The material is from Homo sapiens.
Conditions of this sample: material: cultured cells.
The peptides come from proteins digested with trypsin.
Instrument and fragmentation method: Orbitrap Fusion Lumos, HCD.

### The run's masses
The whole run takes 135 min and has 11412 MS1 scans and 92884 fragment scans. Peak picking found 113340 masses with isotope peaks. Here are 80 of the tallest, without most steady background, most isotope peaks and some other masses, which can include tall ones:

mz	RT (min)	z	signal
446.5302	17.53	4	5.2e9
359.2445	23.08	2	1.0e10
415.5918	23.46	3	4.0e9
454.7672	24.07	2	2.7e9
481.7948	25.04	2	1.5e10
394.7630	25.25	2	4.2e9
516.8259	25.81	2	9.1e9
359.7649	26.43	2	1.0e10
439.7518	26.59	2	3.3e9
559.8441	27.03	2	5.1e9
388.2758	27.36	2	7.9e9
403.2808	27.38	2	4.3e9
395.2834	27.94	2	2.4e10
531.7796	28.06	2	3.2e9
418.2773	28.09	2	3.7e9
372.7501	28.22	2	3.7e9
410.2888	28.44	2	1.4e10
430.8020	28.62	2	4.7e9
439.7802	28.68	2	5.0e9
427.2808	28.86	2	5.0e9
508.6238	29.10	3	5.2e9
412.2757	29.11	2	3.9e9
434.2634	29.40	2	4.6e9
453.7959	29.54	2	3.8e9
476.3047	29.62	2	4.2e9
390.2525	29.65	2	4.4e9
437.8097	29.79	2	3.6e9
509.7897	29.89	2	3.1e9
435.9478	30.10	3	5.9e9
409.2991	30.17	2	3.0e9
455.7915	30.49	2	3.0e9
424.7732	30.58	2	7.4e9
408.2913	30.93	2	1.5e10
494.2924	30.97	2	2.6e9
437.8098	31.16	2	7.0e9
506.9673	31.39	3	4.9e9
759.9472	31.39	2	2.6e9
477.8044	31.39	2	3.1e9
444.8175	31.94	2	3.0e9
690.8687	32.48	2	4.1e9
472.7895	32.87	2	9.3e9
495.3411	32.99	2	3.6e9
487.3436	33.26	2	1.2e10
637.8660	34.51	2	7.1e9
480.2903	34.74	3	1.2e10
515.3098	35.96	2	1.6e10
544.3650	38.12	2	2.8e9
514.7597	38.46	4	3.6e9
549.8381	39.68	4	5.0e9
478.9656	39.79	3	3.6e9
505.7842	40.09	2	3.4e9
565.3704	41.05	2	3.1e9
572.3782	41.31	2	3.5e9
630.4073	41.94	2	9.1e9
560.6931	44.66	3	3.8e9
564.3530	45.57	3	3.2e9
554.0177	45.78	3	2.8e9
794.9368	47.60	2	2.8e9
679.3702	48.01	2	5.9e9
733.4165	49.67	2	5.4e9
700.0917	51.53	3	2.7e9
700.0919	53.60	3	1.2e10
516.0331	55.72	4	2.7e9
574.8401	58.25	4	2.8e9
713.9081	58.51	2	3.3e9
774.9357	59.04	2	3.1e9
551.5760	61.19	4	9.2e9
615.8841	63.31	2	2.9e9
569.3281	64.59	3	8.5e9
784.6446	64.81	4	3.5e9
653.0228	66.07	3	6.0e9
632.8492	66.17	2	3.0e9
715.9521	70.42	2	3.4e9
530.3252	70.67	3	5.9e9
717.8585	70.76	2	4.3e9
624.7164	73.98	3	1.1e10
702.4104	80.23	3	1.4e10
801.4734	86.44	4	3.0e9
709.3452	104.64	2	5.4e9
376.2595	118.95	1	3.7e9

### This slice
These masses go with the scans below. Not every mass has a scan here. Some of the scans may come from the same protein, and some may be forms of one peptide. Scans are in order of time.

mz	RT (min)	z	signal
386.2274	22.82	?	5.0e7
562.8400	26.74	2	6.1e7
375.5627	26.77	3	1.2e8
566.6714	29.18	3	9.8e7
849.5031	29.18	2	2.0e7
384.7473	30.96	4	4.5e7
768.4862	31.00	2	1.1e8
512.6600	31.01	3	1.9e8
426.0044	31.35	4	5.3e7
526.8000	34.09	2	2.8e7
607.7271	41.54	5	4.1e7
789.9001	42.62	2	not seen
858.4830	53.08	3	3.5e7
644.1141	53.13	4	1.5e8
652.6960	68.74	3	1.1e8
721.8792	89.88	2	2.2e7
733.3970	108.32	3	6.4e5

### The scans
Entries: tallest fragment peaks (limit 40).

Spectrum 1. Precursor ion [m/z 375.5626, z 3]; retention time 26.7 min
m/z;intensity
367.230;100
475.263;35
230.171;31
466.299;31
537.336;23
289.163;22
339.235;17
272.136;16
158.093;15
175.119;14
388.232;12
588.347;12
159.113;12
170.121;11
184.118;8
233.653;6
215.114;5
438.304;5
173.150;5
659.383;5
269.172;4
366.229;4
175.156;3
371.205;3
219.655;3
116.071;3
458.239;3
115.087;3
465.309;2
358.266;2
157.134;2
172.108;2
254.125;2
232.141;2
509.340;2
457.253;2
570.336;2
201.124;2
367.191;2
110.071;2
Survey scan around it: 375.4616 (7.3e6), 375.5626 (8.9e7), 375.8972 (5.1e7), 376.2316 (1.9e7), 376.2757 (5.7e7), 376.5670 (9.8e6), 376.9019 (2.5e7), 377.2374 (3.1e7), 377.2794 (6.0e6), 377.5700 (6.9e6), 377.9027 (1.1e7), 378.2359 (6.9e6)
ID: [TMT6plex]-HVALSVGGR
Assignment confidence: 0.99
Annotation: 175.119 (y1), 232.141 (y2), 289.163 (y3), 388.232 (y4), 475.263 (y5), 588.347 (y6), 659.383 (y7), 367.230 (b1), 184.118 (b1^2), 466.299 (b2), 233.653 (b2^2), 537.336 (b3), 269.172 (b3^2), 158.093 (y1-17), 215.114 (y2-17), 272.136 (y3-17), 371.205 (y4-17), 457.253 (y5-18), 458.239 (y5-17), 570.336 (y6-18), 339.235 (a1), 438.304 (a2), 509.340 (a3), 201.124 (internal-LS), 110.071 (H immonium), 230.171 (intact tag)

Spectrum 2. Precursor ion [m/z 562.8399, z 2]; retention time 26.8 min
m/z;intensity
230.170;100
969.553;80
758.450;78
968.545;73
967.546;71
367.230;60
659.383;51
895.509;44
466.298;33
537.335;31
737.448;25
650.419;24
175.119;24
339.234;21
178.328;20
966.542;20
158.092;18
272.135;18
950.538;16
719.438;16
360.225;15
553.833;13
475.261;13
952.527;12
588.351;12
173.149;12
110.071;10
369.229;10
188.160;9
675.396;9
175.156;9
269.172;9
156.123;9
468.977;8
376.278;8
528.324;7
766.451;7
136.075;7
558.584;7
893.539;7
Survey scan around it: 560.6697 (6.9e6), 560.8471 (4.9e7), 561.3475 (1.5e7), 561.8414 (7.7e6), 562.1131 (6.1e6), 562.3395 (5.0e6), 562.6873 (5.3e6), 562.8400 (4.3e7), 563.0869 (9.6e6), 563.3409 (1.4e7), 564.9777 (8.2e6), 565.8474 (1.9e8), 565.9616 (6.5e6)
The same neutral mass as scan 1, in a different charge state and at about the same time. Shared peaks include scan 1's b1, b2, b3, y1, y5, y6 and y7.
ID: [TMT6plex]-HVALSVGGR
Assignment confidence: 0.99
Annotation: 175.119 (y1), 475.261 (y5), 588.351 (y6), 659.383 (y7), 758.450 (y8), 367.230 (b1), 466.298 (b2), 537.335 (b3), 650.419 (b4), 737.448 (b5), 369.229 (b5^2), 893.539 (b7), 158.092 (y1-17), 272.135 (y3-17), 719.438 (b5-18), 360.225 (b5-18^2), 339.234 (a1), 553.833 (p-18^2), 110.071 (H immonium), 230.170 (intact tag)

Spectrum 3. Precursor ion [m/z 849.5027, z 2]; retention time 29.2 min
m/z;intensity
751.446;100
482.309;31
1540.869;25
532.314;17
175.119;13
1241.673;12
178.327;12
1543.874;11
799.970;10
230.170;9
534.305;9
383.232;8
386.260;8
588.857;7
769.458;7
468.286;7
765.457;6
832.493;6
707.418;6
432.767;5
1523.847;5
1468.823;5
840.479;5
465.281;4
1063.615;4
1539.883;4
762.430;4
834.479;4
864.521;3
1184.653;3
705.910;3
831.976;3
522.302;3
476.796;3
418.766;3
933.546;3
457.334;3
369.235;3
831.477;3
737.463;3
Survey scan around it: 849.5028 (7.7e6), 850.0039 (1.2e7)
ID: VK[TMT6plex]GGGHVAQIYAIR
Assignment confidence: 0.99
Annotation: 175.119 (y1), 522.302 (y4), 834.479 (y7), 933.546 (y8), 1184.653 (y11), 1241.673 (y12), 799.970 (y13^2), 457.334 (b2), 765.457 (b6), 864.521 (b7), 432.767 (b7^2), 468.286 (b8^2), 1063.615 (b9), 532.314 (b9^2), 588.857 (b10^2), 705.910 (b12^2), 737.463 (a6), 230.170 (intact tag)

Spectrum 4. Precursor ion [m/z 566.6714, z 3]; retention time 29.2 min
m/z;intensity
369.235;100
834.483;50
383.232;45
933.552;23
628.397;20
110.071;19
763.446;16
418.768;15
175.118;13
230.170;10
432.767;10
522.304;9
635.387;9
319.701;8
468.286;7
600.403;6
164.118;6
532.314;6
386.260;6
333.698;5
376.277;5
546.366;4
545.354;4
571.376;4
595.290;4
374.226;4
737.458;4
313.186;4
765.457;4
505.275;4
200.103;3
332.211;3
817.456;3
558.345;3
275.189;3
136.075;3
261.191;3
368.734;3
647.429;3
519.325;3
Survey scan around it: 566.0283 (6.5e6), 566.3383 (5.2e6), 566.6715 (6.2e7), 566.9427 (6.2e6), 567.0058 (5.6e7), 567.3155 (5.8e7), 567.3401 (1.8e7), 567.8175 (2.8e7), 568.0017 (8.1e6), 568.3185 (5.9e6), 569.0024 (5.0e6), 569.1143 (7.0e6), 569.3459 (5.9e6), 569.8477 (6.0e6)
Same neutral mass as scan 3, in a different charge state and at about the same time. The peaks in common include that scan's b6, b7^2, b8^2, b9^2, y1, y4, y7 and y8.
ID: VK[TMT6plex]GGGHVAQIYAIR
Assignment confidence: 0.99
Annotation: 175.118 (y1), 522.304 (y4), 635.387 (y5), 763.446 (y6), 834.483 (y7), 933.552 (y8), 571.376 (b4), 628.397 (b5), 765.457 (b6), 383.232 (b6^2), 432.767 (b7^2), 468.286 (b8^2), 532.314 (b9^2), 505.275 (y4-17), 817.456 (y7-17), 374.226 (b6-18^2), 600.403 (a5), 737.458 (a6), 200.103 (internal-AQ), 313.186 (internal-AQI), 110.071 (H immonium), 136.075 (Y immonium), 230.170 (intact tag)

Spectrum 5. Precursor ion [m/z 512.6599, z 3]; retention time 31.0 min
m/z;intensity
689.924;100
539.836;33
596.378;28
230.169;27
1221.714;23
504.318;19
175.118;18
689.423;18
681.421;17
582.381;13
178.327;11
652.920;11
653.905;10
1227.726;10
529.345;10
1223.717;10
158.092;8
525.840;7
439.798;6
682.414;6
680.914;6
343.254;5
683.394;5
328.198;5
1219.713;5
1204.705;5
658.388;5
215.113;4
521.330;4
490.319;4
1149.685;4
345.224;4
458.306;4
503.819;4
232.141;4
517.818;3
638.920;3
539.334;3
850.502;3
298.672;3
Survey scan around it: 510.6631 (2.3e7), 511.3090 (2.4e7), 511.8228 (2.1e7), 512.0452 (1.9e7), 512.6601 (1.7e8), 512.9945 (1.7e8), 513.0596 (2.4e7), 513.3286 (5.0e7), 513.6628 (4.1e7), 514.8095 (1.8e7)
ID: [TMT6plex]-KYK[TMT6plex]EALLGR
Assignment confidence: 0.85
Alternatives: K[TMT6plex]YK[TMT6plex]EALLGR (0.10)
Same sequence; the site is what is uncertain.
Annotation (first sequence): 175.118 (y1), 232.141 (y2), 345.224 (y3), 458.306 (y4), 529.345 (y5), 658.388 (y6), 521.330 (b2), 439.798 (b3^2), 504.318 (b4^2), 539.836 (b5^2), 596.378 (b6^2), 652.920 (b7^2), 158.092 (y1-17), 215.113 (y2-17), 328.198 (y3-17), 230.169 (intact tag)

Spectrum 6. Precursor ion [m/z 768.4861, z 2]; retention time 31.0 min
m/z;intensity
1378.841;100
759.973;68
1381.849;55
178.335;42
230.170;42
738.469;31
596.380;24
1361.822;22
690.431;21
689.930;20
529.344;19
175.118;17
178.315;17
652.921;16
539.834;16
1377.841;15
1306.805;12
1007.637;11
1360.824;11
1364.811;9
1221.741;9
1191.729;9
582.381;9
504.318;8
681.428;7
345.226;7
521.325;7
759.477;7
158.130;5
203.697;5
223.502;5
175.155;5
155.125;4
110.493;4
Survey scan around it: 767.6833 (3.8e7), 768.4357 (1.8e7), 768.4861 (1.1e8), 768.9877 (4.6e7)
ID: K[TMT6plex]YK[TMT6plex]EALLGR
Assignment confidence: 0.40
Alternatives: [TMT6plex]-KYK[TMT6plex]EALLGR (0.35)
Same sequence; the site is what is uncertain.
Annotation (first sequence): 175.118 (y1), 345.226 (y3), 529.344 (y5), 521.325 (b2), 1007.637 (b4), 504.318 (b4^2), 539.834 (b5^2), 1191.729 (b6), 596.380 (b6^2), 652.921 (b7^2), 681.428 (b8^2), 759.477 (p-18^2), 759.973 (p-17^2), 230.170 (intact tag)

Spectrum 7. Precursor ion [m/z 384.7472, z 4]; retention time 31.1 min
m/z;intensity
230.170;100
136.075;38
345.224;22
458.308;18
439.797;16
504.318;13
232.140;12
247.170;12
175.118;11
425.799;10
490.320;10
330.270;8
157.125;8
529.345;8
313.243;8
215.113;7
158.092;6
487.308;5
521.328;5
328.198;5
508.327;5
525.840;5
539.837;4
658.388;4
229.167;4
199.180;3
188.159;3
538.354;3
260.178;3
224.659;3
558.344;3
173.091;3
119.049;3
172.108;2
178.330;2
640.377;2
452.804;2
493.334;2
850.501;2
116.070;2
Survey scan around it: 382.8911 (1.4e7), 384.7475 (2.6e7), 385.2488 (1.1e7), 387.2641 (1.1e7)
Same neutral mass as scan 5, at another charge and at about the same time. The peaks in common include that scan's b4^2, b5^2, y1, y2, y3, y4, y5 and y6.
ID: [TMT6plex]-KYK[TMT6plex]EALLGR
Assignment confidence: 0.55
Alternatives: K[TMT6plex]YK[TMT6plex]EALLGR (0.45)
Same sequence; the site is what is uncertain.
Annotation (first sequence): 175.118 (y1), 232.140 (y2), 345.224 (y3), 458.308 (y4), 529.345 (y5), 658.388 (y6), 508.327 (y7^2), 521.328 (b2), 439.797 (b3^2), 504.318 (b4^2), 539.837 (b5^2), 158.092 (y1-17), 215.113 (y2-17), 328.198 (y3-17), 640.377 (y6-18), 330.270 (a1), 493.334 (a2), 487.308 (internal-K[TMT6plex]E), 558.344 (internal-K[TMT6plex]EA), 136.075 (Y immonium), 230.170 (intact tag)

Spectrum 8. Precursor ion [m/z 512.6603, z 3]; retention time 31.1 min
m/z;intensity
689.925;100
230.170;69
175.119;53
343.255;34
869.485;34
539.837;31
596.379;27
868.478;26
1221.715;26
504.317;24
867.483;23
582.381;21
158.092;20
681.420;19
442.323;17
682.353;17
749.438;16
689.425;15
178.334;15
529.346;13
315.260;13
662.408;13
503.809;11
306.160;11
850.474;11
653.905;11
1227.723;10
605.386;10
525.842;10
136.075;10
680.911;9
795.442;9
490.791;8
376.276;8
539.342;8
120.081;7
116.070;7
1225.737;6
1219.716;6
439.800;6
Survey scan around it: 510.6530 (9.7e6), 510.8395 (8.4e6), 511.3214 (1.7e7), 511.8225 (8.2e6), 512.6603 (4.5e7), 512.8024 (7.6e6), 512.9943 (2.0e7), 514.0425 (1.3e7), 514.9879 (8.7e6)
Same precursor as scan 5 and at about the same time. Shared peaks include that scan's b3^2, b4^2, b5^2, b6^2, y1 and y5.
ID: [TMT6plex]-KYK[TMT6plex]EALLGR
Assignment confidence: 0.65
Alternatives: K[TMT6plex]YK[TMT6plex]EALLGR (0.10)
Same sequence; the site is what is uncertain.
Annotation (first sequence): 175.119 (y1), 529.346 (y5), 439.800 (b3^2), 504.317 (b4^2), 539.837 (b5^2), 596.379 (b6^2), 158.092 (y1-17), 136.075 (Y immonium), 230.170 (intact tag)

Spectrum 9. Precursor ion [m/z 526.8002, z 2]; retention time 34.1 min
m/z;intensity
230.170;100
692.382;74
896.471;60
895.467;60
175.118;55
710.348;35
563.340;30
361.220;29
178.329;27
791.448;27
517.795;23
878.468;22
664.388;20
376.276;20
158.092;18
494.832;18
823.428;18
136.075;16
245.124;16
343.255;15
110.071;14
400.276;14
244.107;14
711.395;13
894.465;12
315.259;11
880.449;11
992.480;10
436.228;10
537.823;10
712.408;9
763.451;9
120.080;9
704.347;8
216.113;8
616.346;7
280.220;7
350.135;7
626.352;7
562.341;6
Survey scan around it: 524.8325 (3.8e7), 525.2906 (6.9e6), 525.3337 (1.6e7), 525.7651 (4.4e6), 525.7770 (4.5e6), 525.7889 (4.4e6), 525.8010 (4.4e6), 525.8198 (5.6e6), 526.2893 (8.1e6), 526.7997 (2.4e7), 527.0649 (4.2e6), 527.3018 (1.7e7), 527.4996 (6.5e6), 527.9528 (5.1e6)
ID: [TMT6plex]-LGYEVSR
Assignment confidence: 0.99
Annotation: 175.118 (y1), 361.220 (y3), 710.348 (y6), 343.255 (b1), 400.276 (b2), 563.340 (b3), 692.382 (b4), 791.448 (b5), 158.092 (y1-17), 245.124 (y2-17), 315.259 (a1), 664.388 (a4), 763.451 (a5), 517.795 (p-18^2), 350.135 (internal-GYE), 136.075 (Y immonium), 230.170 (intact tag)

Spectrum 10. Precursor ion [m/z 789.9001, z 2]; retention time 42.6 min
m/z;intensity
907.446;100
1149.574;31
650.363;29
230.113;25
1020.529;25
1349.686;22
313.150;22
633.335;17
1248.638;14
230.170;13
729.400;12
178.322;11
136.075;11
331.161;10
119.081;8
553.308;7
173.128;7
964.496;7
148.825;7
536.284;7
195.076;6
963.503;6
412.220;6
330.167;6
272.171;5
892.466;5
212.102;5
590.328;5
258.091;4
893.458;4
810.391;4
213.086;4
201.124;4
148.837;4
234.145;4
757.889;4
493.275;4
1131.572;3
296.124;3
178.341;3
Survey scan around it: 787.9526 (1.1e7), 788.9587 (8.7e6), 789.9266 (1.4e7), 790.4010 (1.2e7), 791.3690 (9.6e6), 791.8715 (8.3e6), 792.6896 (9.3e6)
ID: TQTVELPC[Carbamidomethyl]PPPSPR
Assignment confidence: 0.99
Annotation: 272.171 (y2), 553.308 (y5), 650.363 (y6), 810.391 (y7), 907.446 (y8), 1020.529 (y9), 1149.574 (y10), 1248.638 (y11), 1349.686 (y12), 230.113 (b2), 331.161 (b3), 536.284 (y5-17), 633.335 (y6-17), 212.102 (b2-18), 213.086 (b2-17), 313.150 (b3-18), 412.220 (b4-18), 173.128 (internal-TV-28), 201.124 (internal-TV), 258.091 (internal-PC[Carbamidomethyl]), 330.167 (internal-TVE)

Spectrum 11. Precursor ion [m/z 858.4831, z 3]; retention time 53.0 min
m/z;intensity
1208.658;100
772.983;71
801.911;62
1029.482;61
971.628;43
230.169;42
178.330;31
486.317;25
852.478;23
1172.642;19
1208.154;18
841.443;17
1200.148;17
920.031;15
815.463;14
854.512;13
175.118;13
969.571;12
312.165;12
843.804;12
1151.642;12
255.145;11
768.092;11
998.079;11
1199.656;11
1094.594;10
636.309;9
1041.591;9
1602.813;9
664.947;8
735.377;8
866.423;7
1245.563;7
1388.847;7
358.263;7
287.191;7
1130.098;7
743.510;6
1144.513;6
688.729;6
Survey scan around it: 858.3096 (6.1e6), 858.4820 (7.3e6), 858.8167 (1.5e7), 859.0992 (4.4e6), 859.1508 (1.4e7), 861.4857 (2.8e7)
ID: [TMT6plex]-GVK[TMT6plex]IDK[TMT6plex]TDYMVGSYGPR
Assignment confidence: 0.99
Annotation: 175.118 (y1), 636.309 (y6), 735.377 (y7), 866.423 (y8), 1029.482 (y9), 1144.513 (y10), 1245.563 (y11), 1602.813 (y12), 801.911 (y12^2), 1094.594 (y15^2), 287.191 (b1), 743.510 (b3), 971.628 (b5), 486.317 (b5^2), 664.947 (b6^2), 772.983 (b8^2), 854.512 (b9^2), 920.031 (b10^2), 969.571 (b11^2), 998.079 (b12^2), 1041.591 (b13^2), 1151.642 (b15^2), 255.145 (y2-17), 312.165 (y3-17), 358.263 (a2), 852.478 (p-18^3), 230.169 (intact tag)

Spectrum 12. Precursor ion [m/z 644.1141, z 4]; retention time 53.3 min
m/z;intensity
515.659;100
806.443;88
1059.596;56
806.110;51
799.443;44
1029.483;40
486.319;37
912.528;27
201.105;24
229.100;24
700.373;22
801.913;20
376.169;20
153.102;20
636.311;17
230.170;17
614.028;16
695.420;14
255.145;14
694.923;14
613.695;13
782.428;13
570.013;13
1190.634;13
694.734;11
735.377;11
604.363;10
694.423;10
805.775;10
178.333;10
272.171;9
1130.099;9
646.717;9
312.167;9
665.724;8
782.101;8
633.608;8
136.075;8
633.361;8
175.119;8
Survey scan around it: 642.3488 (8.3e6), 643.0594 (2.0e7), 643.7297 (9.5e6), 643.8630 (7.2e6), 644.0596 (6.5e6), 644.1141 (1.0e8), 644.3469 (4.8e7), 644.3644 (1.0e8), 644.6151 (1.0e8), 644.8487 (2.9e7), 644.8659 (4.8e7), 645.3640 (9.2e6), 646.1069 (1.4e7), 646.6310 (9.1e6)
The same neutral mass as scan 11, in a different charge state and at about the same time. Recurring here: that scan's b5^2, y1, y6, y7, y9 and y12^2.
ID: [TMT6plex]-GVK[TMT6plex]IDK[TMT6plex]TDYMVGSYGPR
Assignment confidence: 0.99
Annotation: 175.119 (y1), 272.171 (y2), 636.311 (y6), 735.377 (y7), 1029.483 (y9), 801.913 (y12^2), 486.319 (b5^2), 515.659 (b8^3), 570.013 (b9^3), 613.695 (b10^3), 646.717 (b11^3), 665.724 (b12^3), 694.734 (b13^3), 255.145 (y2-17), 312.167 (y3-17), 136.075 (Y immonium), 230.170 (intact tag), 614.028 (b10^3 M+1)

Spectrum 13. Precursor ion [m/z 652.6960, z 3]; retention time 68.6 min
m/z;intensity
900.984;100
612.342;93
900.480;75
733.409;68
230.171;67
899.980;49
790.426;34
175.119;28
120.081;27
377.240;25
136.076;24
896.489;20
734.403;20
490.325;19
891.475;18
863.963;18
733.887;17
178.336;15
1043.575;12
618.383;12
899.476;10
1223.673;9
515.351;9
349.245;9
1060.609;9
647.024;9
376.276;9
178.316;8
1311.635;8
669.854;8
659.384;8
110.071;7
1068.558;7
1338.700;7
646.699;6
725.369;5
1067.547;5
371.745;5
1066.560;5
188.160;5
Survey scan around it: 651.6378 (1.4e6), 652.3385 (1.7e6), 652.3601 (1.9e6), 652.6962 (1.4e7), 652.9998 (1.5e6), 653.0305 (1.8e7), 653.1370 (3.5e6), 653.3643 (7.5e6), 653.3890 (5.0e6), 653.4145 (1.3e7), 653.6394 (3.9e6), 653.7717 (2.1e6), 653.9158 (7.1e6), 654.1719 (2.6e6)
ID: [TMT6plex]-FLQDYFD[Dehydrated]GNLK[TMT6plex]R
Assignment confidence: 0.85
Annotation: 175.119 (y1), 1060.609 (y7), 1223.673 (y8), 612.342 (y8^2), 1338.700 (y9), 669.854 (y9^2), 733.887 (y10^2), 790.426 (y11^2), 377.240 (b1), 490.325 (b2), 618.383 (b3), 733.409 (b4), 1311.635 (b9), 891.475 (b11^2), 515.351 (y2-17), 371.745 (y4-17^2), 1043.575 (y7-17), 725.369 (y10-17^2), 349.245 (a1), 646.699 (p-18^3), 647.024 (p-17^3), 120.081 (F immonium), 136.076 (Y immonium), 230.171 (intact tag)

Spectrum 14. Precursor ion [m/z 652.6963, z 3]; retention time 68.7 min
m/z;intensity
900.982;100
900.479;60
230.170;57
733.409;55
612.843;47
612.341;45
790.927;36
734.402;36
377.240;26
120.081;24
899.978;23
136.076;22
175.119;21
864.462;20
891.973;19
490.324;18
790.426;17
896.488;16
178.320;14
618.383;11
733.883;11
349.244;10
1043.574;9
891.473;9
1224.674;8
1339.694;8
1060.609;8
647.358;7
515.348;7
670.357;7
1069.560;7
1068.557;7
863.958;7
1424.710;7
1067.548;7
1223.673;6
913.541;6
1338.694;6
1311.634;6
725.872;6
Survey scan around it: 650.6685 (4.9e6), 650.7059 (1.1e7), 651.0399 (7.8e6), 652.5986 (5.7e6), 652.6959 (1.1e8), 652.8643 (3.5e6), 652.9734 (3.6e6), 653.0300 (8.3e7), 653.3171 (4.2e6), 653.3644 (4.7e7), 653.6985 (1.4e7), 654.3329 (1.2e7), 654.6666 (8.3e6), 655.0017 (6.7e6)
Same precursor as scan 13 and at about the same time. Recurring here: scan 13's b9, y1, y7, y8, y8^2, y9, y10^2 and y11^2.
ID: [TMT6plex]-FLQDYFD[Dehydrated]GNLK[TMT6plex]R
Assignment confidence: 0.85
Annotation: 175.119 (y1), 913.541 (y6), 1060.609 (y7), 1223.673 (y8), 612.341 (y8^2), 1338.694 (y9), 733.883 (y10^2), 790.426 (y11^2), 377.240 (b1), 490.324 (b2), 618.383 (b3), 733.409 (b4), 1311.634 (b9), 1424.710 (b10), 515.348 (y2-17), 1043.574 (y7-17), 349.244 (a1), 120.081 (F immonium), 136.076 (Y immonium), 230.170 (intact tag), 612.843 (y8^2 M+1), 1224.674 (y8 M+1), 1339.694 (y9 M+1)

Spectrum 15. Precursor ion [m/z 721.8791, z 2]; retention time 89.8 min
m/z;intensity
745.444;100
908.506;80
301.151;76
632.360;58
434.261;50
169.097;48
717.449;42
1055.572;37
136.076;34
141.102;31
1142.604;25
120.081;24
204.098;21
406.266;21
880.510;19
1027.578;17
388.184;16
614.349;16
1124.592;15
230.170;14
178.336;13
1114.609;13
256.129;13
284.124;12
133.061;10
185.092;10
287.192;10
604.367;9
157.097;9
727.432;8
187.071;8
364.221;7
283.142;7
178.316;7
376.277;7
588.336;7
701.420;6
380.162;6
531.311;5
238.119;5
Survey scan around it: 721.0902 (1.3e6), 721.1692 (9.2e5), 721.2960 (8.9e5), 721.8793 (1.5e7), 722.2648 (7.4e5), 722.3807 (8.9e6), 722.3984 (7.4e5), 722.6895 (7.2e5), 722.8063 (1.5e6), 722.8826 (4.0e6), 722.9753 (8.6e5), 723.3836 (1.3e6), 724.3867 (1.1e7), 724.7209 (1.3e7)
ID: [TMT6plex]-GFPTIYFSPAN
Assignment confidence: 0.99
Annotation: 133.061 (y1), 204.098 (y2), 301.151 (y3), 388.184 (y4), 287.192 (b1), 434.261 (b2), 531.311 (b3), 632.360 (b4), 745.444 (b5), 908.506 (b6), 1055.572 (b7), 1142.604 (b8), 187.071 (y2-17), 283.142 (y3-18), 284.124 (y3-17), 614.349 (b4-18), 727.432 (b5-18), 1124.592 (b8-18), 406.266 (a2), 604.367 (a4), 717.449 (a5), 880.510 (a6), 1027.578 (a7), 1114.609 (a8), 141.102 (internal-PA-28), 157.097 (internal-SP-28), 169.097 (internal-PA), 185.092 (internal-SP), 238.119 (internal-SPA-18), 256.129 (internal-SPA), 120.081 (F immonium), 136.076 (Y immonium), 230.170 (intact tag)

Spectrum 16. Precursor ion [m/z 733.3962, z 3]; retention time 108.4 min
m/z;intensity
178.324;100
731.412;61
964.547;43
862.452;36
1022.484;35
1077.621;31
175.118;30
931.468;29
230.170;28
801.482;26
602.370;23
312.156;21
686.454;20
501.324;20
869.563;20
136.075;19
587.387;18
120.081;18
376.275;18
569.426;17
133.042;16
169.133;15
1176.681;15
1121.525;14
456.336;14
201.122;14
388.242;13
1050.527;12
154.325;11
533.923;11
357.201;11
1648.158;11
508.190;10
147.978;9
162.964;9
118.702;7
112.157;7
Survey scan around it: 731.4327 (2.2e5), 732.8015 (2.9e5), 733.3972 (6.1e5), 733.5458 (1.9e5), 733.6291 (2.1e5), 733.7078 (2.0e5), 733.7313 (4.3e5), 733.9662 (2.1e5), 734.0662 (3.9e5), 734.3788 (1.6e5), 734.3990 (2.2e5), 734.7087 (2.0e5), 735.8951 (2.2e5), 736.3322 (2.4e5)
ID: [TMT6plex]-SALTEMC[Carbamidomethyl]VLYDVLSIVR
Assignment confidence: 0.99
Annotation: 175.118 (y1), 587.387 (y5), 686.454 (y6), 801.482 (y7), 964.547 (y8), 1077.621 (y9), 388.242 (b2), 501.324 (b3), 602.370 (b4), 731.412 (b5), 862.452 (b6), 1022.484 (b7), 201.122 (internal-LS), 133.042 (C(cam) immonium), 136.075 (Y immonium), 230.170 (intact tag)

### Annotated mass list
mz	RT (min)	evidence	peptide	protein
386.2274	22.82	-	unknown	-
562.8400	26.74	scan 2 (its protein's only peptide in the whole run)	[TMT6plex]-HVALSVGGR	NUDCD2 (rests on one peptide)
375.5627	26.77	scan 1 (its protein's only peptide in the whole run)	[TMT6plex]-HVALSVGGR	NUDCD2 (rests on one peptide)
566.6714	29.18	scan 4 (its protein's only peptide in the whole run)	VK[TMT6plex]GGGHVAQIYAIR	RPS16 (rests on one peptide)
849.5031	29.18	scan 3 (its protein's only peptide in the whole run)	VK[TMT6plex]GGGHVAQIYAIR	RPS16 (rests on one peptide)
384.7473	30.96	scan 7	[TMT6plex]-KYK[TMT6plex]EALLGR (site uncertain)	ARHGDIA
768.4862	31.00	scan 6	K[TMT6plex]YK[TMT6plex]EALLGR (only a guess)	ARHGDIA, if the peptide is right
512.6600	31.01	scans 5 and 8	[TMT6plex]-KYK[TMT6plex]EALLGR (site uncertain)	ARHGDIA
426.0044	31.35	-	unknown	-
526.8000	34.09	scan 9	[TMT6plex]-LGYEVSR	RELCH
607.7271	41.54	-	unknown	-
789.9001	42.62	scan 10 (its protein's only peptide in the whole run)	TQTVELPC[Carbamidomethyl]PPPSPR	KLHDC4 (rests on one peptide)
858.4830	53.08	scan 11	[TMT6plex]-GVK[TMT6plex]IDK[TMT6plex]TDYMVGSYGPR	ARHGDIA
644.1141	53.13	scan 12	[TMT6plex]-GVK[TMT6plex]IDK[TMT6plex]TDYMVGSYGPR	ARHGDIA
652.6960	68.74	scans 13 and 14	[TMT6plex]-FLQDYFD[Dehydrated]GNLK[TMT6plex]R	PDIA3
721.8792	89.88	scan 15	[TMT6plex]-GFPTIYFSPAN	PDIA3
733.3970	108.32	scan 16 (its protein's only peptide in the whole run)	[TMT6plex]-SALTEMC[Carbamidomethyl]VLYDVLSIVR	MED17 (rests on one peptide)

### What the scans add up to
- Scans 5, 7, 11 and 12: 2 peptides of Rho GDP-dissociation inhibitor 1 (ARHGDIA, P52565). These scans cover residues 50-58 and 136-152 of its 204 residues. Scans 6 and 8 may belong here too.
- Scans 13, 14 and 15: 2 peptides of Protein disulfide-isomerase A3 (PDIA3, P30101). These scans cover residues 352-363 and 449-459 of its 505 residues.